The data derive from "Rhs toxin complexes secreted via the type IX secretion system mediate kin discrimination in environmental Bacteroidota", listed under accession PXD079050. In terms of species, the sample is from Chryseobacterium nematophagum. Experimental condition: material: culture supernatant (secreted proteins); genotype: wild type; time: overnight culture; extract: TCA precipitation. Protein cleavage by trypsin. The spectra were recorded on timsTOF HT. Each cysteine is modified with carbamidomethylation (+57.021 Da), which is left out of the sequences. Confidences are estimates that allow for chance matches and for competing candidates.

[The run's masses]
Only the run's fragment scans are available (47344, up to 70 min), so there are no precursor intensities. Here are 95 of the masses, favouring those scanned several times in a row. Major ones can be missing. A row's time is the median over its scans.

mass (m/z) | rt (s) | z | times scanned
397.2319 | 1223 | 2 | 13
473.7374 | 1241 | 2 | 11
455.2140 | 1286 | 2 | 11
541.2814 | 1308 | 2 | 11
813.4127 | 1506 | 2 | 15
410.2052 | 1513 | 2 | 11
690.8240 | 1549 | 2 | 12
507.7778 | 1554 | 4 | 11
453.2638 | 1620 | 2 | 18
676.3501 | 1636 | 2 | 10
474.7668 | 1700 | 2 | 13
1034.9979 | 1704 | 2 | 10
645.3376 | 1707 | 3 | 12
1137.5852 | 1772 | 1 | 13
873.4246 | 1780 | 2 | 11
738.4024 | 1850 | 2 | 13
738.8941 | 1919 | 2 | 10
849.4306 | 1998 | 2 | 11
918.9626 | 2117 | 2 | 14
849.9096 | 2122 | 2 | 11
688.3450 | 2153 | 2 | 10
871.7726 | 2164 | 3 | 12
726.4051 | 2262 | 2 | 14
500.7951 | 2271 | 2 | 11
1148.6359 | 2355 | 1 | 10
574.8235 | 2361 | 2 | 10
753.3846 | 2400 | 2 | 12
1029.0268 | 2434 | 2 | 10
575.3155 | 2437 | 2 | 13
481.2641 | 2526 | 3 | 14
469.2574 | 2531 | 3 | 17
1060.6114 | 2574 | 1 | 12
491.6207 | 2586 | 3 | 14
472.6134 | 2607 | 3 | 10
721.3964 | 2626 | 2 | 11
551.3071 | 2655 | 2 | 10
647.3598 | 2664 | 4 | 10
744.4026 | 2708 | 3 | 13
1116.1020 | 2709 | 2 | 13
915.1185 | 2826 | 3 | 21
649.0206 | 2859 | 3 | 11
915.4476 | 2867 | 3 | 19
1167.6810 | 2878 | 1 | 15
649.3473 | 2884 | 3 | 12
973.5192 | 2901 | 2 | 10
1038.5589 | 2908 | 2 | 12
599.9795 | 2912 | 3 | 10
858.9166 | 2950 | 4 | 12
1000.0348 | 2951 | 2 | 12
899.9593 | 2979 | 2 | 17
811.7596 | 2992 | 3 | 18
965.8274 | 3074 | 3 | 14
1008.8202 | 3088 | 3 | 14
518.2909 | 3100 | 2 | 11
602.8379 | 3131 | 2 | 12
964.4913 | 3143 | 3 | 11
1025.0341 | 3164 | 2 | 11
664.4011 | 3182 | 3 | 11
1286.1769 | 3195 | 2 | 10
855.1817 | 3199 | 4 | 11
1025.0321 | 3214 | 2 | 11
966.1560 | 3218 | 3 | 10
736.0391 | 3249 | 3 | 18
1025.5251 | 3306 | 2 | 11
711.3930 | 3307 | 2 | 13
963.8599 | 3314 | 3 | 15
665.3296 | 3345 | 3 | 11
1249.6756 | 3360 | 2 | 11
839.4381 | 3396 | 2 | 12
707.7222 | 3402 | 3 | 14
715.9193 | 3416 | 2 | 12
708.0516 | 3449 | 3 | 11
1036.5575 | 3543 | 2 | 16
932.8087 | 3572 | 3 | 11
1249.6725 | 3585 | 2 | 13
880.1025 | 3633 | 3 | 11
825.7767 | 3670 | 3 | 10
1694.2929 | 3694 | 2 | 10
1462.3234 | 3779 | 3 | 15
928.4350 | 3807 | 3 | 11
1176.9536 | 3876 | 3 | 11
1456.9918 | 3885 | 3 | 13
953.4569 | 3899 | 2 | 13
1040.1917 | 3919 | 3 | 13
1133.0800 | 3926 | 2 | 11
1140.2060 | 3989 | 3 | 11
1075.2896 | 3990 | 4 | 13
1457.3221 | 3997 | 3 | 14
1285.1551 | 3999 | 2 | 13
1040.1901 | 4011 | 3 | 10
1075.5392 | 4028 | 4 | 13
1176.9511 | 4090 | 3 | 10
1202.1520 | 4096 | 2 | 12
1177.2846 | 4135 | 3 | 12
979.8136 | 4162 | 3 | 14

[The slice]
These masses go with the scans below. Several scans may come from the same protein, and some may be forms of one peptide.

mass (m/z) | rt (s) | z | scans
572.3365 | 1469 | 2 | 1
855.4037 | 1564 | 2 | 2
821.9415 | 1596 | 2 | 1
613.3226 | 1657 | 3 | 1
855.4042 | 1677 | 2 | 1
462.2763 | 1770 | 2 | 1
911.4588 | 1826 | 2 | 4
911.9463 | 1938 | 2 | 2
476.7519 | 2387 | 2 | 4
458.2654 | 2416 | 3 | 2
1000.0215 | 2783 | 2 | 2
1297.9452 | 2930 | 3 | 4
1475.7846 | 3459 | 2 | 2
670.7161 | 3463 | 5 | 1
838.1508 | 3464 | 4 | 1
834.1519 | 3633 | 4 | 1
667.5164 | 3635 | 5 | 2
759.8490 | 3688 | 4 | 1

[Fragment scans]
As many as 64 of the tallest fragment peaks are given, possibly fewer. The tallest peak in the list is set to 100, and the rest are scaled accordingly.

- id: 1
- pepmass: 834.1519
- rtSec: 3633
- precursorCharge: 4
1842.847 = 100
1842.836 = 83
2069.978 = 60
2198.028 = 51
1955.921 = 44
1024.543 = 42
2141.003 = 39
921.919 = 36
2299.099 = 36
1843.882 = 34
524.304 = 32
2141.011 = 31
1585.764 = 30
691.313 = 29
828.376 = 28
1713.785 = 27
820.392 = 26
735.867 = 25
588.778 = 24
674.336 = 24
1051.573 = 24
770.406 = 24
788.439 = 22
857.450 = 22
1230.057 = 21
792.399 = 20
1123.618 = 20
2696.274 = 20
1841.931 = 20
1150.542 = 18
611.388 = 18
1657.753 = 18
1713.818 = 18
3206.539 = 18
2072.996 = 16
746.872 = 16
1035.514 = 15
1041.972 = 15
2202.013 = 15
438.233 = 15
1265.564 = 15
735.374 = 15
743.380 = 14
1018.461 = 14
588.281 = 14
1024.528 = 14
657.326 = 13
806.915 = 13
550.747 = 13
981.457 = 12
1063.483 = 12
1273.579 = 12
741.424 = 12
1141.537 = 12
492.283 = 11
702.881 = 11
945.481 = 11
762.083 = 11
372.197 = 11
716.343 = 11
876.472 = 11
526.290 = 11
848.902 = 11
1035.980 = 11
Fragment matches: 438.233: b8++, 588.281: b11-H2O++, 588.778: b11-NH3++, 657.326: b6-H2O, 691.313: y5, 735.374: y12++, 770.406: b7-H2O, 788.439: b7, 828.376: y6, 848.902: y14-NH3++, 857.450: b8-H2O, 921.919: y15++, 981.457: y8-NH3, 1018.461: b9-NH3, 1141.537: y20-NH3++, 1230.057: y21++, 1273.579: y22++, 1713.785: y14, 1842.847: y15, 1955.921: y16, 2069.978: y17, 2141.011: y18, 2198.028: y19, 2299.099: y20
Leading candidate: QGKVDFISCTGANLEEDLMNLVAHSHYER (0.90)

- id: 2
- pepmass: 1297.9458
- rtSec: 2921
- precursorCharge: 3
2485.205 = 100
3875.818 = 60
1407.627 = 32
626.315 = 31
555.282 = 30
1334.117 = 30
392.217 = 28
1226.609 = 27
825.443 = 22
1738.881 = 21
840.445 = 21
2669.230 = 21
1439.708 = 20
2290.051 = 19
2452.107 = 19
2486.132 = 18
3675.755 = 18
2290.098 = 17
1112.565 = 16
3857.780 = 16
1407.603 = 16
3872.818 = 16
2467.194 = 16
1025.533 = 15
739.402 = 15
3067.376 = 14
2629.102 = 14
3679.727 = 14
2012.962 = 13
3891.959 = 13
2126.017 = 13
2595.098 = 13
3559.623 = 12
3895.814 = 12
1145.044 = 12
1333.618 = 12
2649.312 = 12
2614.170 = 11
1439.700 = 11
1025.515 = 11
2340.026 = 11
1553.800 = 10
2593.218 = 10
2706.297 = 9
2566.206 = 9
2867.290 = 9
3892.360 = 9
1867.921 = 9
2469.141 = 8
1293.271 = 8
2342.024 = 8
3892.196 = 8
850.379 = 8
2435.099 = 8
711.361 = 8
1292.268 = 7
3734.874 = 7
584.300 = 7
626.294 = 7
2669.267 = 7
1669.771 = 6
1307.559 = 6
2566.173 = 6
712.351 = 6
Fragment matches: 392.217: y4, 555.282: y5, 584.300: b6, 626.315: y6, 711.361: y14-H2O++, 712.351: b8, 739.402: y7, 825.443: b9, 840.445: y8, 1025.533: y10, 1112.565: y11, 1145.044: y21++, 1226.609: y12, 1292.268: precursor-NH3+++, 1407.627: b14, 1439.708: y14, 1738.881: y16, 1867.921: y17, 2126.017: y20, 2340.026: b22, 2435.099: b23-H2O, 2467.194: y23-H2O, 2485.205: y23, 2867.290: b27, 3067.376: y28
Leading candidate: TVAPQSGAIDCSGYPVYNGSEWLNVNSGQTLAYSGTK (0.99)

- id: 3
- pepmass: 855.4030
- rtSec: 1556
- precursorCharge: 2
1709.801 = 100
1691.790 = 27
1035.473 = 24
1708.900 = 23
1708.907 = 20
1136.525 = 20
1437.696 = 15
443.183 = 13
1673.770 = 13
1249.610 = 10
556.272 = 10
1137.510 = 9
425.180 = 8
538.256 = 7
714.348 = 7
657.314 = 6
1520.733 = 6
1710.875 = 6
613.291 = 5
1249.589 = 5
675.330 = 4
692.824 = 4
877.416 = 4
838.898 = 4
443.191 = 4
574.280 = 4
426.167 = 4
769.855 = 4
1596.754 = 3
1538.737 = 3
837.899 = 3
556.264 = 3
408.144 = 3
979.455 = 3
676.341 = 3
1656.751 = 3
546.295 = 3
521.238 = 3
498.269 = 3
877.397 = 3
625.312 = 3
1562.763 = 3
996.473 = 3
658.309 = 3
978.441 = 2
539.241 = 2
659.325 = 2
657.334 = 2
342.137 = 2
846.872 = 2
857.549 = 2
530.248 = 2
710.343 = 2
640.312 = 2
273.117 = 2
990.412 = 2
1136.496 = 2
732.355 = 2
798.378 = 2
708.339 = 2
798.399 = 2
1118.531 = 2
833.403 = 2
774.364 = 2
Fragment matches: 273.117: b3, 342.137: b4-H2O, 443.191: b5-H2O, 498.269: y4, 556.272: b6-H2O, 574.280: b6, 613.291: y5, 625.312: y11++, 657.314: b7-H2O, 658.309: b7-NH3, 675.330: b7, 710.343: y13-H2O++, 714.348: y6, 732.355: b8, 769.855: y14++, 798.378: y15++, 833.403: b9, 846.872: precursor-NH3++, 877.397: y7, 978.441: y8, 979.455: b10-NH3, 996.473: b10, 1035.473: y9, 1118.531: y10-H2O, 1136.525: y10, 1249.610: y11, 1437.696: y13, 1520.733: y14-H2O, 1538.737: y14, 1709.801: precursor
Leading candidate: NGTSTITGTYTDVN(deam)HK (0.90)

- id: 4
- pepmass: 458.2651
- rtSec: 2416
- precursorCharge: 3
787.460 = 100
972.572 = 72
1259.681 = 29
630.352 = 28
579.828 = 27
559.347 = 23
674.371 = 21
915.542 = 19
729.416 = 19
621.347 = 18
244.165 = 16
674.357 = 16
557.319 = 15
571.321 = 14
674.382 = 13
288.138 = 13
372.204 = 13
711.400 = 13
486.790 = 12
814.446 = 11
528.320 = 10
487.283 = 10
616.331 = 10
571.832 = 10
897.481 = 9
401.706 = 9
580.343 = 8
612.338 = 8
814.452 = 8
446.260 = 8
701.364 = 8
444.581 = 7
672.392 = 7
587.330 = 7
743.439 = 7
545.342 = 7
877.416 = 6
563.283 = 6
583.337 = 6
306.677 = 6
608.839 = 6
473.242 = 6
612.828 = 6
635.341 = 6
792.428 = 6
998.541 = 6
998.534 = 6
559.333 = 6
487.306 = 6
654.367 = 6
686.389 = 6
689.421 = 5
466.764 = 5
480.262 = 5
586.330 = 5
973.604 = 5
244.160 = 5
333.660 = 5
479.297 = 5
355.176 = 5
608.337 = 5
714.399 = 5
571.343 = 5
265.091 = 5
Fragment matches: 244.165: y2, 372.204: int(WGK), 446.260: y4, 486.790: y9++, 559.347: y5, 571.321: y10-NH3++, 579.828: y10++, 586.330: b5, 621.347: y11-H2O++, 630.352: y11++, 674.371: y6, 787.460: y7, 814.446: b7, 915.542: y8, 972.572: y9, 1259.681: y11
Leading candidate: ITWGKLDITTPK (0.99)

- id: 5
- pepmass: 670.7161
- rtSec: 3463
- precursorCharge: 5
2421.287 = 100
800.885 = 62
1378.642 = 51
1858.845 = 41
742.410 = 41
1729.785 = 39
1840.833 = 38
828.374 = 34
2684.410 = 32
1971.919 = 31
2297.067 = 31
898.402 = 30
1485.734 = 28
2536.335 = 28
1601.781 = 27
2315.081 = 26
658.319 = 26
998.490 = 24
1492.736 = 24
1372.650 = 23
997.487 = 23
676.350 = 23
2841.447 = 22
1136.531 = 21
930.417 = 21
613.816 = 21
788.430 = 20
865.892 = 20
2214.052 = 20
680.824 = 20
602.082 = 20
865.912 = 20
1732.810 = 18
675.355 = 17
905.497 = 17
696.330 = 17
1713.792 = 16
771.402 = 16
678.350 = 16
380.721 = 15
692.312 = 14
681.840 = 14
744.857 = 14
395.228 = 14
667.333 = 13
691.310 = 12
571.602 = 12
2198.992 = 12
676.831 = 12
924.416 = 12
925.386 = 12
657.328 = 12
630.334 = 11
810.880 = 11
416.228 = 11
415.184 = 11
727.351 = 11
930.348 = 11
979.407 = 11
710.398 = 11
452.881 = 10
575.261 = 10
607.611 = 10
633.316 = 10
Relative to scan 1, this peptide measures about 15.97 Da heavier. Recurring here: that scan's b7, y5 and y6. Shifted by that mass: scan 1's y14 to 1729.785, y15 to 1858.845, y16 to 1971.919, y20 to 2315.081.
Fragment matches: 657.328: b6-H2O, 658.319: b6-NH3, 675.355: b6, 680.824: b13-H2O++, 691.310: y5, 771.402: b7-NH3, 788.430: b7, 800.885: y13++, 810.880: b15++, 828.374: y6, 924.416: b17-NH3++, 998.490: y8, 1136.531: b10, 1372.650: y11, 1378.642: b13, 1485.734: y12, 1729.785: y14, 1732.810: b16-NH3, 1840.833: y15-H2O, 1858.845: y15, 1971.919: y16, 2214.052: y19, 2297.067: y20-H2O, 2315.081: y20
Leading candidate: QGKVDFISCTGANLEEDLM(ox)NLVAHSHYER (0.90)

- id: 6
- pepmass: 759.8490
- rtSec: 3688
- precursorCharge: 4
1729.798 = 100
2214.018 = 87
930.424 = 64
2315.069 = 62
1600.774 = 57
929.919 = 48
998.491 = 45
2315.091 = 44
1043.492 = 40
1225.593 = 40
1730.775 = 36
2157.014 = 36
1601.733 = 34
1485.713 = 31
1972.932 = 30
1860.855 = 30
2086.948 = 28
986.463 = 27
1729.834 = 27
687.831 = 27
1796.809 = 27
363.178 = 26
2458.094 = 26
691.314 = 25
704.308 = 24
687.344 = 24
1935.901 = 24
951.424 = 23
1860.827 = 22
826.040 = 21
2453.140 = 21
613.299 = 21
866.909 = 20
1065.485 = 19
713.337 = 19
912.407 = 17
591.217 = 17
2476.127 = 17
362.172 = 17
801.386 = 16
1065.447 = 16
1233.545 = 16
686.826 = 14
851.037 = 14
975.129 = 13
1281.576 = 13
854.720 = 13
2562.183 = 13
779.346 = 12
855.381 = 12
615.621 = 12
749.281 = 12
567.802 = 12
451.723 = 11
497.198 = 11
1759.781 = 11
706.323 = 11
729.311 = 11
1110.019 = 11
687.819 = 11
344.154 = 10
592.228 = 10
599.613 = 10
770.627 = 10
Relative to scan 5, this peptide measures about 313.18 Da lighter. The peaks in common include that scan's y5, y8, y12, y14, y19 and y20. Shifted by that mass: scan 5's b6 to 362.172 (b3 here), b13 to 1065.485 (b10 here).
Fragment matches: 344.154: b3-H2O, 362.172: b3, 613.299: y10++, 686.826: y11++, 691.314: y5, 704.308: b6-H2O, 854.720: y22+++, 929.919: y15++, 930.424: y15++ isotope, 951.424: b9, 986.463: y16++, 998.491: y8, 1043.492: y17++, 1065.485: b10, 1225.593: y10, 1281.576: y22++, 1485.713: y12, 1600.774: y13, 1729.798: y14, 2157.014: y18, 2214.018: y19, 2315.069: y20, 2458.094: y21-NH3, 2562.183: y22
Leading candidate: VDFISCTGANLEEDLM(ox)NLVAHSHYER (0.99)

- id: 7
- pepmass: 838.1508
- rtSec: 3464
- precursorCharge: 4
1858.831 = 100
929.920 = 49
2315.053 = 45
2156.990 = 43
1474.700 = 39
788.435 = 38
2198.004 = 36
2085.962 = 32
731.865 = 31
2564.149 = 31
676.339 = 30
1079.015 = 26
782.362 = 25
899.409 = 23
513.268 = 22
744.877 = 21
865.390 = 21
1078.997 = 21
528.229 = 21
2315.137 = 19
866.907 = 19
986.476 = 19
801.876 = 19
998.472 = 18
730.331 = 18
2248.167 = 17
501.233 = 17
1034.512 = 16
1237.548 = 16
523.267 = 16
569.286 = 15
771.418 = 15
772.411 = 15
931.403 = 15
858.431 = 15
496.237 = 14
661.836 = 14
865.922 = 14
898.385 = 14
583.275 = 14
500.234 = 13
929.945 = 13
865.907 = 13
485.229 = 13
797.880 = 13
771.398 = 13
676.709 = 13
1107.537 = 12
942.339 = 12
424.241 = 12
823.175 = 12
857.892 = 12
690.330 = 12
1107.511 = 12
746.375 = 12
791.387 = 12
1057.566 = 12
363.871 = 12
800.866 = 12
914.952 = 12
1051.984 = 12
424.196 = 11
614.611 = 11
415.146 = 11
Same neutral mass as scan 5, at another charge and at about the same time. Shared peaks include that scan's b7, y8, y13++, y15 and y20.
Fragment matches: 746.375: b14++, 771.398: b7-NH3, 788.435: b7, 800.866: y13++, 801.876: b15-H2O++, 858.431: b8-NH3, 865.390: y14++, 866.907: b16-NH3++, 899.409: y7, 929.920: y15++, 986.476: y16++, 998.472: y8, 1078.997: y18++, 1107.511: y19++, 1474.700: b14-NH3, 1858.831: y15, 2085.962: y17, 2156.990: y18, 2315.053: y20
Leading candidate: QGKVDFISCTGANLEEDLM(ox)NLVAHSHYER (0.90)

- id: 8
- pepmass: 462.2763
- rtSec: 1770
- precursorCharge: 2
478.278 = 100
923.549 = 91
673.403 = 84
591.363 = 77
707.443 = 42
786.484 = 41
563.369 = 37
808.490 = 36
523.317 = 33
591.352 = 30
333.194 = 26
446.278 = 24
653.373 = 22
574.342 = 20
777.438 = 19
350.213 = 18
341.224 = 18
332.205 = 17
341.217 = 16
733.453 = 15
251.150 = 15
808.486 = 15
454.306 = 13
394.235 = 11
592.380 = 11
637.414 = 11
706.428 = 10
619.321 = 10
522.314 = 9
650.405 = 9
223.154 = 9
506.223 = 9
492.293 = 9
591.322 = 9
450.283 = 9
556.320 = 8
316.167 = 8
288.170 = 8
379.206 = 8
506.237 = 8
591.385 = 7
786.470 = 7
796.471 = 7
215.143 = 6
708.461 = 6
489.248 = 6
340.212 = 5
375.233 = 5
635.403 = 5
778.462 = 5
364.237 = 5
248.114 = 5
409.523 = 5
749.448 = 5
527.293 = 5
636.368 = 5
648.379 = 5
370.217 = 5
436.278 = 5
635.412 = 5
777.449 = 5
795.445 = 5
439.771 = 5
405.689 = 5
Fragment matches: 223.154: a2, 251.150: b2, 316.167: y2-NH3, 332.205: b3-H2O, 333.194: y2, 341.217: int(IVQ), 350.213: b3, 446.278: y3, 450.283: a4, 454.306: int(IVQI), 478.278: b4, 563.369: a5, 574.342: y4, 591.363: b5, 673.403: y5, 749.448: a6, 777.438: b6, 786.484: y6, 923.549: precursor
Leading candidate: HIVQIWK (0.99)

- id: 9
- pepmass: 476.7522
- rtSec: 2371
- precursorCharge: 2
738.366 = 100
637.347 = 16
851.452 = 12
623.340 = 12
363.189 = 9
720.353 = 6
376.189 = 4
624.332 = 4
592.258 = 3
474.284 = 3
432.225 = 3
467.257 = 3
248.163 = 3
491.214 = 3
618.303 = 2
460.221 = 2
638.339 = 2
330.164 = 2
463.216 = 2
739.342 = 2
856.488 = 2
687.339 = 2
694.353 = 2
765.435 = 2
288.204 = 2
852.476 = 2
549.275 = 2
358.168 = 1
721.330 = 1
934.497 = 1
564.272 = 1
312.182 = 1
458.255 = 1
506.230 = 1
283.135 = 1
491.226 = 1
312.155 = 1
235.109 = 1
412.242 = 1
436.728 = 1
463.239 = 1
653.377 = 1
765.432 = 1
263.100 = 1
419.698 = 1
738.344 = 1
Fragment matches: 235.109: int(DF-CO), 248.163: y2, 263.100: int(DF), 312.155: b3-H2O, 330.164: b3, 363.189: y3, 376.189: int(LDF), 458.255: y4-H2O, 491.214: int(DFLD), 623.340: y5, 687.339: b6-H2O, 720.353: y6-H2O, 721.330: y6-NH3, 738.366: y6, 851.452: y7
Leading candidate: TLDFLDTK (0.99)

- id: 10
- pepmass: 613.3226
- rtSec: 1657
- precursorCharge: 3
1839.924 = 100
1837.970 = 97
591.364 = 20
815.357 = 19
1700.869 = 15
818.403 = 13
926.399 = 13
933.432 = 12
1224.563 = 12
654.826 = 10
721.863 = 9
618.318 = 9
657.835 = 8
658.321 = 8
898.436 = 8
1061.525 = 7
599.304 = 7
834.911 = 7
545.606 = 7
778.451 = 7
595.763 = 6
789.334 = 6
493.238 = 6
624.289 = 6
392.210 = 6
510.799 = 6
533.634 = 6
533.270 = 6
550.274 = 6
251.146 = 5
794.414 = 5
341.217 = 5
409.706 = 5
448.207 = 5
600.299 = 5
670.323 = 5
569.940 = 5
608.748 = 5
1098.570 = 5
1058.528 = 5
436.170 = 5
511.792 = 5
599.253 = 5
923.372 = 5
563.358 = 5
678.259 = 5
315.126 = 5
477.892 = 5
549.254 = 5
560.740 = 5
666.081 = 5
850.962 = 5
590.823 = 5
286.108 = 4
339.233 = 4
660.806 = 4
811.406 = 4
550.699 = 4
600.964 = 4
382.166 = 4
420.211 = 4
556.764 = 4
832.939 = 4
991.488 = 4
Fragment matches: 409.706: y7++, 591.364: b5, 618.318: y5, 794.414: y13++, 818.403: y7, 850.962: y14++, 933.432: y8, 1061.525: y9, 1837.970: precursor
Leading candidate: HIVQIWKDAEEKGER (0.99)

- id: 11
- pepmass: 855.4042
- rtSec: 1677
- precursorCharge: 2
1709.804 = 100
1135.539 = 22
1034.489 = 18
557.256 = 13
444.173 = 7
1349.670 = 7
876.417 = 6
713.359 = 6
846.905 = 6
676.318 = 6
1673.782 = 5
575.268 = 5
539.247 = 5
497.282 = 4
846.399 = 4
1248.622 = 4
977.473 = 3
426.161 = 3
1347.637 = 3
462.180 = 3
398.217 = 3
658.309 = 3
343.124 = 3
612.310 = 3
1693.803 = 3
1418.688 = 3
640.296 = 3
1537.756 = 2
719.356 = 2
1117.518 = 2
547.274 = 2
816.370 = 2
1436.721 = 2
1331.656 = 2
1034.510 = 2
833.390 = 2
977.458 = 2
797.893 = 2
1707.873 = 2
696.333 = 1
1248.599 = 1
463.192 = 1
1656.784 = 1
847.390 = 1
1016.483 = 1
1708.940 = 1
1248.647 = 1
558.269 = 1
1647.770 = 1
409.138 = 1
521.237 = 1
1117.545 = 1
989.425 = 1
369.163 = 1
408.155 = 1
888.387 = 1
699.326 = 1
Fragment matches: 343.124: b4-H2O, 398.217: y3, 444.173: b5-H2O, 462.180: b5, 497.282: y4, 547.274: a6, 557.256: b6-H2O, 575.268: b6, 612.310: y5, 658.309: b7-H2O, 676.318: b7, 696.333: y6-NH3, 713.359: y6, 797.893: y15++, 816.370: b9-H2O, 846.399: precursor-H2O++, 846.905: precursor-NH3++, 876.417: y7, 977.473: y8, 1016.483: y9-H2O, 1034.489: y9, 1117.518: y10-H2O, 1135.539: y10, 1248.622: y11, 1331.656: y12-H2O, 1349.670: y12, 1418.688: y13-H2O, 1436.721: y13, 1537.756: y14, 1709.804: precursor
Leading candidate: N(deam)GTSTITGTYTDVNHK (0.99)

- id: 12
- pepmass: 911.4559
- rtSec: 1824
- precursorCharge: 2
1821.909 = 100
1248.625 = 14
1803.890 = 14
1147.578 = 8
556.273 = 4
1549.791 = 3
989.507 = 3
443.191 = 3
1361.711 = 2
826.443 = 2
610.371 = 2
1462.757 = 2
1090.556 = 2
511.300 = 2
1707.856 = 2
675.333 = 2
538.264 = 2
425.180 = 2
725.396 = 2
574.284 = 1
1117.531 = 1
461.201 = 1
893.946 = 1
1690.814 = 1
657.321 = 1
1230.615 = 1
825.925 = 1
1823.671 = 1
Against scan 3, this peptide measures about 112.11 Da heavier. Shared peaks include that scan's b6 and b7. Moved by the same mass: scan 3's y4 to 610.371 (y5 here), y5 to 725.396 (y6 here), y6 to 826.443 (y7 here), y7 to 989.507 (y8 here), y8 to 1090.556 (y9 here).
Fragment matches: 443.191: b5-H2O, 461.201: b5, 511.300: y4, 556.273: b6-H2O, 574.284: b6, 610.371: y5, 657.321: b7-H2O, 675.333: b7, 725.396: y6, 825.925: y15++, 826.443: y7, 989.507: y8, 1090.556: y9, 1147.578: y10, 1230.615: y11-H2O, 1248.625: y11, 1361.711: y12, 1462.757: y13, 1549.791: y14, 1690.814: b16, 1707.856: y16, 1821.909: precursor
Leading candidate: NGTSTITGTYTDVNHKL (0.99)

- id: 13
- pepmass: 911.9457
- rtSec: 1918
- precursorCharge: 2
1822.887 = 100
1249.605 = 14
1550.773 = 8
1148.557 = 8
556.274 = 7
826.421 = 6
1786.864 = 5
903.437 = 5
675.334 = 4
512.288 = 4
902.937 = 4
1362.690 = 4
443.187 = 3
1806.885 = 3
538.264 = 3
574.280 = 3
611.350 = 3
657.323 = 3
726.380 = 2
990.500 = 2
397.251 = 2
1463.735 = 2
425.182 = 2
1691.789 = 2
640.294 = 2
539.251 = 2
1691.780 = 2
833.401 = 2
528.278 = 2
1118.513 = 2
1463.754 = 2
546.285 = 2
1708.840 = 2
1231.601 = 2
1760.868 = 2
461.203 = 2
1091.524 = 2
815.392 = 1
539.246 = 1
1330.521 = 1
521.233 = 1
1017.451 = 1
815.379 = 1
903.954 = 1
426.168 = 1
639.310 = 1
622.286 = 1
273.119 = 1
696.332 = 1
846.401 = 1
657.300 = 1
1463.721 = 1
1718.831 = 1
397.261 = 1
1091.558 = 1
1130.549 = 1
Relative to scan 12, the neutral mass is about 0.98 Da heavier. Shared peaks include scan 12's b5, b6 and b7. Shifted by that mass: that scan's b16 to 1691.789, y4 to 512.288, y5 to 611.350, y6 to 726.380, y8 to 990.500.
Fragment matches: 273.119: b3, 397.251: y3, 443.187: b5-H2O, 461.203: b5, 512.288: y4, 546.285: a6, 556.274: b6-H2O, 574.280: b6, 611.350: y5, 657.323: b7-H2O, 675.334: b7, 726.380: y6, 815.392: b9-H2O, 826.421: y15++, 833.401: b9, 846.401: b16++, 902.937: precursor-H2O++, 903.437: precursor-NH3++, 990.500: y8, 1091.524: y9, 1130.549: y10-H2O, 1148.557: y10, 1231.601: y11-H2O, 1249.605: y11, 1362.690: y12, 1463.735: y13, 1550.773: y14, 1691.789: b16, 1708.840: y16, 1822.887: precursor
Leading candidate: NGTSTITGTYTDVN(deam)HKL (0.98)

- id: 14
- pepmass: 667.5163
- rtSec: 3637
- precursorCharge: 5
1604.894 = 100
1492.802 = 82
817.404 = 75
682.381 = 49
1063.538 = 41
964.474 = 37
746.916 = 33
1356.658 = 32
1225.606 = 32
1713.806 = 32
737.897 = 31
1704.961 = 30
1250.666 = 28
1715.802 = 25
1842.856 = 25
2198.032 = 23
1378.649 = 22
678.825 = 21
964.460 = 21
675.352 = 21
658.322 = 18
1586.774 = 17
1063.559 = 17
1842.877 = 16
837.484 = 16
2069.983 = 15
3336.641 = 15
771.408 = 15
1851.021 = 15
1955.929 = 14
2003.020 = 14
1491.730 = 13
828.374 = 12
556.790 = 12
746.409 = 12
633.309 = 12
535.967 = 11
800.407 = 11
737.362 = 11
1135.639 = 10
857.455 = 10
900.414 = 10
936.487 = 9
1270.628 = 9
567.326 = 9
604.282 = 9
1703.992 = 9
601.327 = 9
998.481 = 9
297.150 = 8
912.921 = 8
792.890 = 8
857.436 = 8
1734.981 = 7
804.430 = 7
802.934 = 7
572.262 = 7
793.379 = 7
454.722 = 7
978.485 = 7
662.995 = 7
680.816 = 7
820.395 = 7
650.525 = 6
Same neutral mass as scan 1, at another charge and at about the same time. Shared peaks include that scan's y6, y14, y15, y16, y17 and y19.
Fragment matches: 297.150: b3-NH3, 604.282: y4, 658.322: b6-NH3, 675.352: b6, 678.825: y11++, 680.816: b13-H2O++, 737.362: b14-H2O++, 771.408: b7-NH3, 792.890: y13++, 828.374: y6, 857.455: b8-H2O, 912.921: y15-H2O++, 978.485: y16++, 998.481: y8, 1225.606: y10, 1356.658: y11, 1378.649: b13, 1491.730: b14, 1713.806: y14, 1842.856: y15, 1955.929: y16, 2069.983: y17, 2198.032: y19
Leading candidate: QGKVDFISCTGANLEEDLMNLVAHSHYER (0.90)
Likely interfering peptide: KAVNTSTDFVIQLDNAIKNSYVVK, 4+, precursor 667.61. Ions: 817.404: b8, 837.484: y7, 964.474: b9, 1063.538: b10

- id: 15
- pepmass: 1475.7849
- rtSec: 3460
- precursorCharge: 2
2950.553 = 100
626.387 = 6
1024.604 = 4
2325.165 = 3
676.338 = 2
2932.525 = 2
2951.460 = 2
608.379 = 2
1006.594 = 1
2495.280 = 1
Fragment matches: 608.379: b6-H2O, 626.387: b6, 676.338: y6, 1006.594: b10-H2O, 1024.604: b10, 2325.165: y23, 2495.280: y25, 2950.553: precursor
Leading candidate: LQTLAVPTSIPGVDPSDIVSNAVSVNSNR (0.60)

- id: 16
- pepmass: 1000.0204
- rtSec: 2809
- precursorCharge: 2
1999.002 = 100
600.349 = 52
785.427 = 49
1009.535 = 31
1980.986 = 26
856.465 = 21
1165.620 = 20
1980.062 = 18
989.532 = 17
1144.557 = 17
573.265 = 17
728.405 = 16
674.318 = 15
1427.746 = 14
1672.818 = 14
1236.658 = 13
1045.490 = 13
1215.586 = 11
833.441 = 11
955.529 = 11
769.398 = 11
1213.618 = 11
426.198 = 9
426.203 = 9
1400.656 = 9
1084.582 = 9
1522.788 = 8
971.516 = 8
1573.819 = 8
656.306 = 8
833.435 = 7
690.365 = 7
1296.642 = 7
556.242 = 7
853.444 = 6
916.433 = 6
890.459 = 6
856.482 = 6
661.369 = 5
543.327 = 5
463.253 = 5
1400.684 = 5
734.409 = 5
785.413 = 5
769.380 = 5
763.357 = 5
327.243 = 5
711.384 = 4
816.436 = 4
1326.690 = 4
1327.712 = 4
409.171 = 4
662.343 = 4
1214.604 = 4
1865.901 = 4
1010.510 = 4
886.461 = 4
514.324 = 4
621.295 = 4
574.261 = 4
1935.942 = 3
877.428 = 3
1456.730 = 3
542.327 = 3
Fragment matches: 463.253: y5, 514.324: a5, 542.327: b5, 543.327: b5 isotope, 833.441: b8, 853.444: y8, 886.461: y18++, 890.459: b9, 971.516: b10-H2O, 989.532: b10, 1009.535: y10, 1165.620: y12, 1236.658: y13, 1456.730: y15, 1672.818: y17
Leading candidate: LLVSEGYAGVGVYNLSTGAK isolated at M+1 (0.55)

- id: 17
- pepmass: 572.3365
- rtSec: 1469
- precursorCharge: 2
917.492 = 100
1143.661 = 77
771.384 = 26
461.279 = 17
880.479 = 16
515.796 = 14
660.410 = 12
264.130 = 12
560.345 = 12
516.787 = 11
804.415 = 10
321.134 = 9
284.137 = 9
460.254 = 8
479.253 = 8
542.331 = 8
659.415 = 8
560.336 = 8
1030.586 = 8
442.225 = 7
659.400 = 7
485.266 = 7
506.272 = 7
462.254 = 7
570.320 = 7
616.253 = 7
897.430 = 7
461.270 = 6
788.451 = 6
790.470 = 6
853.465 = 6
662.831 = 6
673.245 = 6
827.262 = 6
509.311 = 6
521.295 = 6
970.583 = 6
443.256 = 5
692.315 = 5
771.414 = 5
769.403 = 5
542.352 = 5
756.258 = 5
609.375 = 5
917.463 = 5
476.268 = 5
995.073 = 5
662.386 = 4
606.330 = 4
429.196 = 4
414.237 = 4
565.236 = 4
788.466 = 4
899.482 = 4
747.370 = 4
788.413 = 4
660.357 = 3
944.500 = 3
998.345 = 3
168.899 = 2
Fragment matches: 414.237: int(VKGE), 443.256: y4-H2O, 461.270: y4, 485.266: b4, 515.796: y9++, 542.331: y5-H2O, 560.336: y5, 659.415: y6, 771.414: y7-NH3, 788.451: y7, 899.482: y8-H2O, 917.492: y8, 1030.586: y9, 1143.661: precursor
Leading candidate: IIEEVVKGEK (0.99)

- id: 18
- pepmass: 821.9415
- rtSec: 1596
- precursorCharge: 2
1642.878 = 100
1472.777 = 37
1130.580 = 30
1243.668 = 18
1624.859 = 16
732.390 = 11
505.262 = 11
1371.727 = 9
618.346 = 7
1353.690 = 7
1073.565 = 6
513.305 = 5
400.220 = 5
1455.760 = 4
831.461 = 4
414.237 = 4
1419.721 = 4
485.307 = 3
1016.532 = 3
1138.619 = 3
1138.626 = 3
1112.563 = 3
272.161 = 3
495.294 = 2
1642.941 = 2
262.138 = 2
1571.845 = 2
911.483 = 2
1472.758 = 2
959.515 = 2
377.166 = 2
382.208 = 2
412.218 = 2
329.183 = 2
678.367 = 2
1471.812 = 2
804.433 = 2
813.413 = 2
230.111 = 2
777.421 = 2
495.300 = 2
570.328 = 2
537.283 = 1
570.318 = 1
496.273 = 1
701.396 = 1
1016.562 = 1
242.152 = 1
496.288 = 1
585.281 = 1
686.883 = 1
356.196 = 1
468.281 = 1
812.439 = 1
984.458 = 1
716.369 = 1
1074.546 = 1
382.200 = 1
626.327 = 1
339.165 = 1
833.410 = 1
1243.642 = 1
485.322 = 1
Fragment matches: 242.152: int(QL), 262.138: y2, 272.161: b3, 329.183: int(VTQ), 356.196: int(QLGG), 377.166: y3, 382.208: b4-H2O, 400.220: b4, 485.307: a5, 495.294: b5-H2O, 496.273: b5-NH3, 505.262: y4, 513.305: b5, 537.283: y10++, 570.328: b6, 618.346: y5, 732.390: y6, 777.421: y15-H2O++, 812.439: b9, 831.461: y7, 911.483: b10, 959.515: y8, 1016.532: y9, 1073.565: y10, 1112.563: y11-H2O, 1130.580: y11, 1138.619: b12, 1243.668: y12, 1371.727: y13, 1455.760: y14-NH3, 1472.777: y14, 1571.845: y15, 1642.878: precursor
Leading candidate: AVTQLGGGQVNIKDDK (0.99)

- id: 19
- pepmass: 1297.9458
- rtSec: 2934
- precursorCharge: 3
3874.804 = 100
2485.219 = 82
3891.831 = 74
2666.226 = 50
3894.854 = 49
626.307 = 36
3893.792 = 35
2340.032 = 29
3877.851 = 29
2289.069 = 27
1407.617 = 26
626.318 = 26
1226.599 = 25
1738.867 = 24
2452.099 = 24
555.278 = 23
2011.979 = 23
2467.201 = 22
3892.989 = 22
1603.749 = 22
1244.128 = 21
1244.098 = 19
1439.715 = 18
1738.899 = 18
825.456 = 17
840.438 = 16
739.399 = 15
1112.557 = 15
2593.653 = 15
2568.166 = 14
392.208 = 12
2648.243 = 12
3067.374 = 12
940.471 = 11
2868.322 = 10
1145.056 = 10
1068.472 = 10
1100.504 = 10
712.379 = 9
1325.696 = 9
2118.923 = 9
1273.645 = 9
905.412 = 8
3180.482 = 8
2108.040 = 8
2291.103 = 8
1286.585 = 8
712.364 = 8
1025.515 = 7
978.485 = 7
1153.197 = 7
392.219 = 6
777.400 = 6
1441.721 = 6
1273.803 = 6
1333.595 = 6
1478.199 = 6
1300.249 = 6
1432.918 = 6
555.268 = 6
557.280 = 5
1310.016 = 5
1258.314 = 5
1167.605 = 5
The same precursor as scan 2 and at about the same time. Shared peaks include scan 2's y10, y11, y12, y14, y16, y21++, y23 and y28.
Fragment matches: 392.219: y4, 555.278: y5, 626.318: y6, 712.364: b8, 739.399: y7, 825.456: b9, 840.438: y8, 940.471: b10, 1025.515: y10, 1100.504: b11, 1112.557: y11, 1145.056: y21++, 1226.599: y12, 1407.617: b14, 1439.715: y14, 1603.749: b16, 1738.867: y16, 2011.979: y19, 2108.040: y20-H2O, 2289.069: y21, 2340.032: b22, 2467.201: y23-H2O, 2485.219: y23, 2648.243: y24, 2666.226: b25, 3067.374: y28, 3180.482: y29, 3891.831: precursor
Leading candidate: TVAPQSGAIDCSGYPVYNGSEWLNVNSGQTLAYSGTK (0.99)

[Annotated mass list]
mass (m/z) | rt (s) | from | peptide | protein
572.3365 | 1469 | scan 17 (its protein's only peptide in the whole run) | IIEEVVKGEK | Uncharacterized protein (A0A3M7LFV0) (rests on one peptide)
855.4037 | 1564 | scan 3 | NGTSTITGTYTDVN(deam)HK | LVIVD repeat-containing protein (A0A3M7LEA9)
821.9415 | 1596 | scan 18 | AVTQLGGGQVNIKDDK | Aromatic hydrocarbon degradation protein (A0A3M7LDW7)
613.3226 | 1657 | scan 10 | HIVQIWKDAEEKGER | Deoxyhypusine synthase (A0A3M7L6Z5)
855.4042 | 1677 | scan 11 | N(deam)GTSTITGTYTDVNHK | LVIVD repeat-containing protein (A0A3M7LEA9)
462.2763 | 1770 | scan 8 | HIVQIWK | Deoxyhypusine synthase (A0A3M7L6Z5)
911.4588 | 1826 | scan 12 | NGTSTITGTYTDVNHKL | LVIVD repeat-containing protein (A0A3M7LEA9)
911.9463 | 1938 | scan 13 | NGTSTITGTYTDVN(deam)HKL | LVIVD repeat-containing protein (A0A3M7LEA9)
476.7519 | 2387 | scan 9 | TLDFLDTK | LVIVD repeat-containing protein (A0A3M7LEA9)
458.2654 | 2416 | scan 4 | ITWGKLDITTPK | Deoxyhypusine synthase (A0A3M7L6Z5)
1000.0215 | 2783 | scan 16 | LLVSEGYAGVGVYNLSTGAK isolated at M+1 (uncertain) | LVIVD repeat-containing protein (A0A3M7LEA9), if the peptide is right
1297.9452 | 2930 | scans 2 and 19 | TVAPQSGAIDCSGYPVYNGSEWLNVNSGQTLAYSGTK | LVIVD repeat-containing protein (A0A3M7LEA9)
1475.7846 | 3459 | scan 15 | LQTLAVPTSIPGVDPSDIVSNAVSVNSNR (uncertain) | LVIVD repeat-containing protein (A0A3M7LEA9), if the peptide is right
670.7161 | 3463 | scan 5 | QGKVDFISCTGANLEEDLM(ox)NLVAHSHYER | Deoxyhypusine synthase (A0A3M7L6Z5)
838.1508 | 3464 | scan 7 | QGKVDFISCTGANLEEDLM(ox)NLVAHSHYER | Deoxyhypusine synthase (A0A3M7L6Z5)
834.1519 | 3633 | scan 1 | QGKVDFISCTGANLEEDLMNLVAHSHYER | Deoxyhypusine synthase (A0A3M7L6Z5)
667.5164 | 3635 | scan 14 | QGKVDFISCTGANLEEDLMNLVAHSHYER | Deoxyhypusine synthase (A0A3M7L6Z5)
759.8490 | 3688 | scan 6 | VDFISCTGANLEEDLM(ox)NLVAHSHYER | Deoxyhypusine synthase (A0A3M7L6Z5)

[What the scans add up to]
- Scans 1, 4, 5, 6, 7, 8, 10 and 14: 5 peptides of Deoxyhypusine synthase (D1632_16825, A0A3M7L6Z5). These scans cover residues 61-89, 129-143 and 291-302 of its 324 residues.
- Scans 2, 3, 9, 11, 12, 13 and 19: 4 peptides of LVIVD repeat-containing protein (D1632_05215, A0A3M7LEA9). These scans cover residues 278-285, 390-426 and 541-557 of its 557 residues. Scans 15 and 16 may belong here too.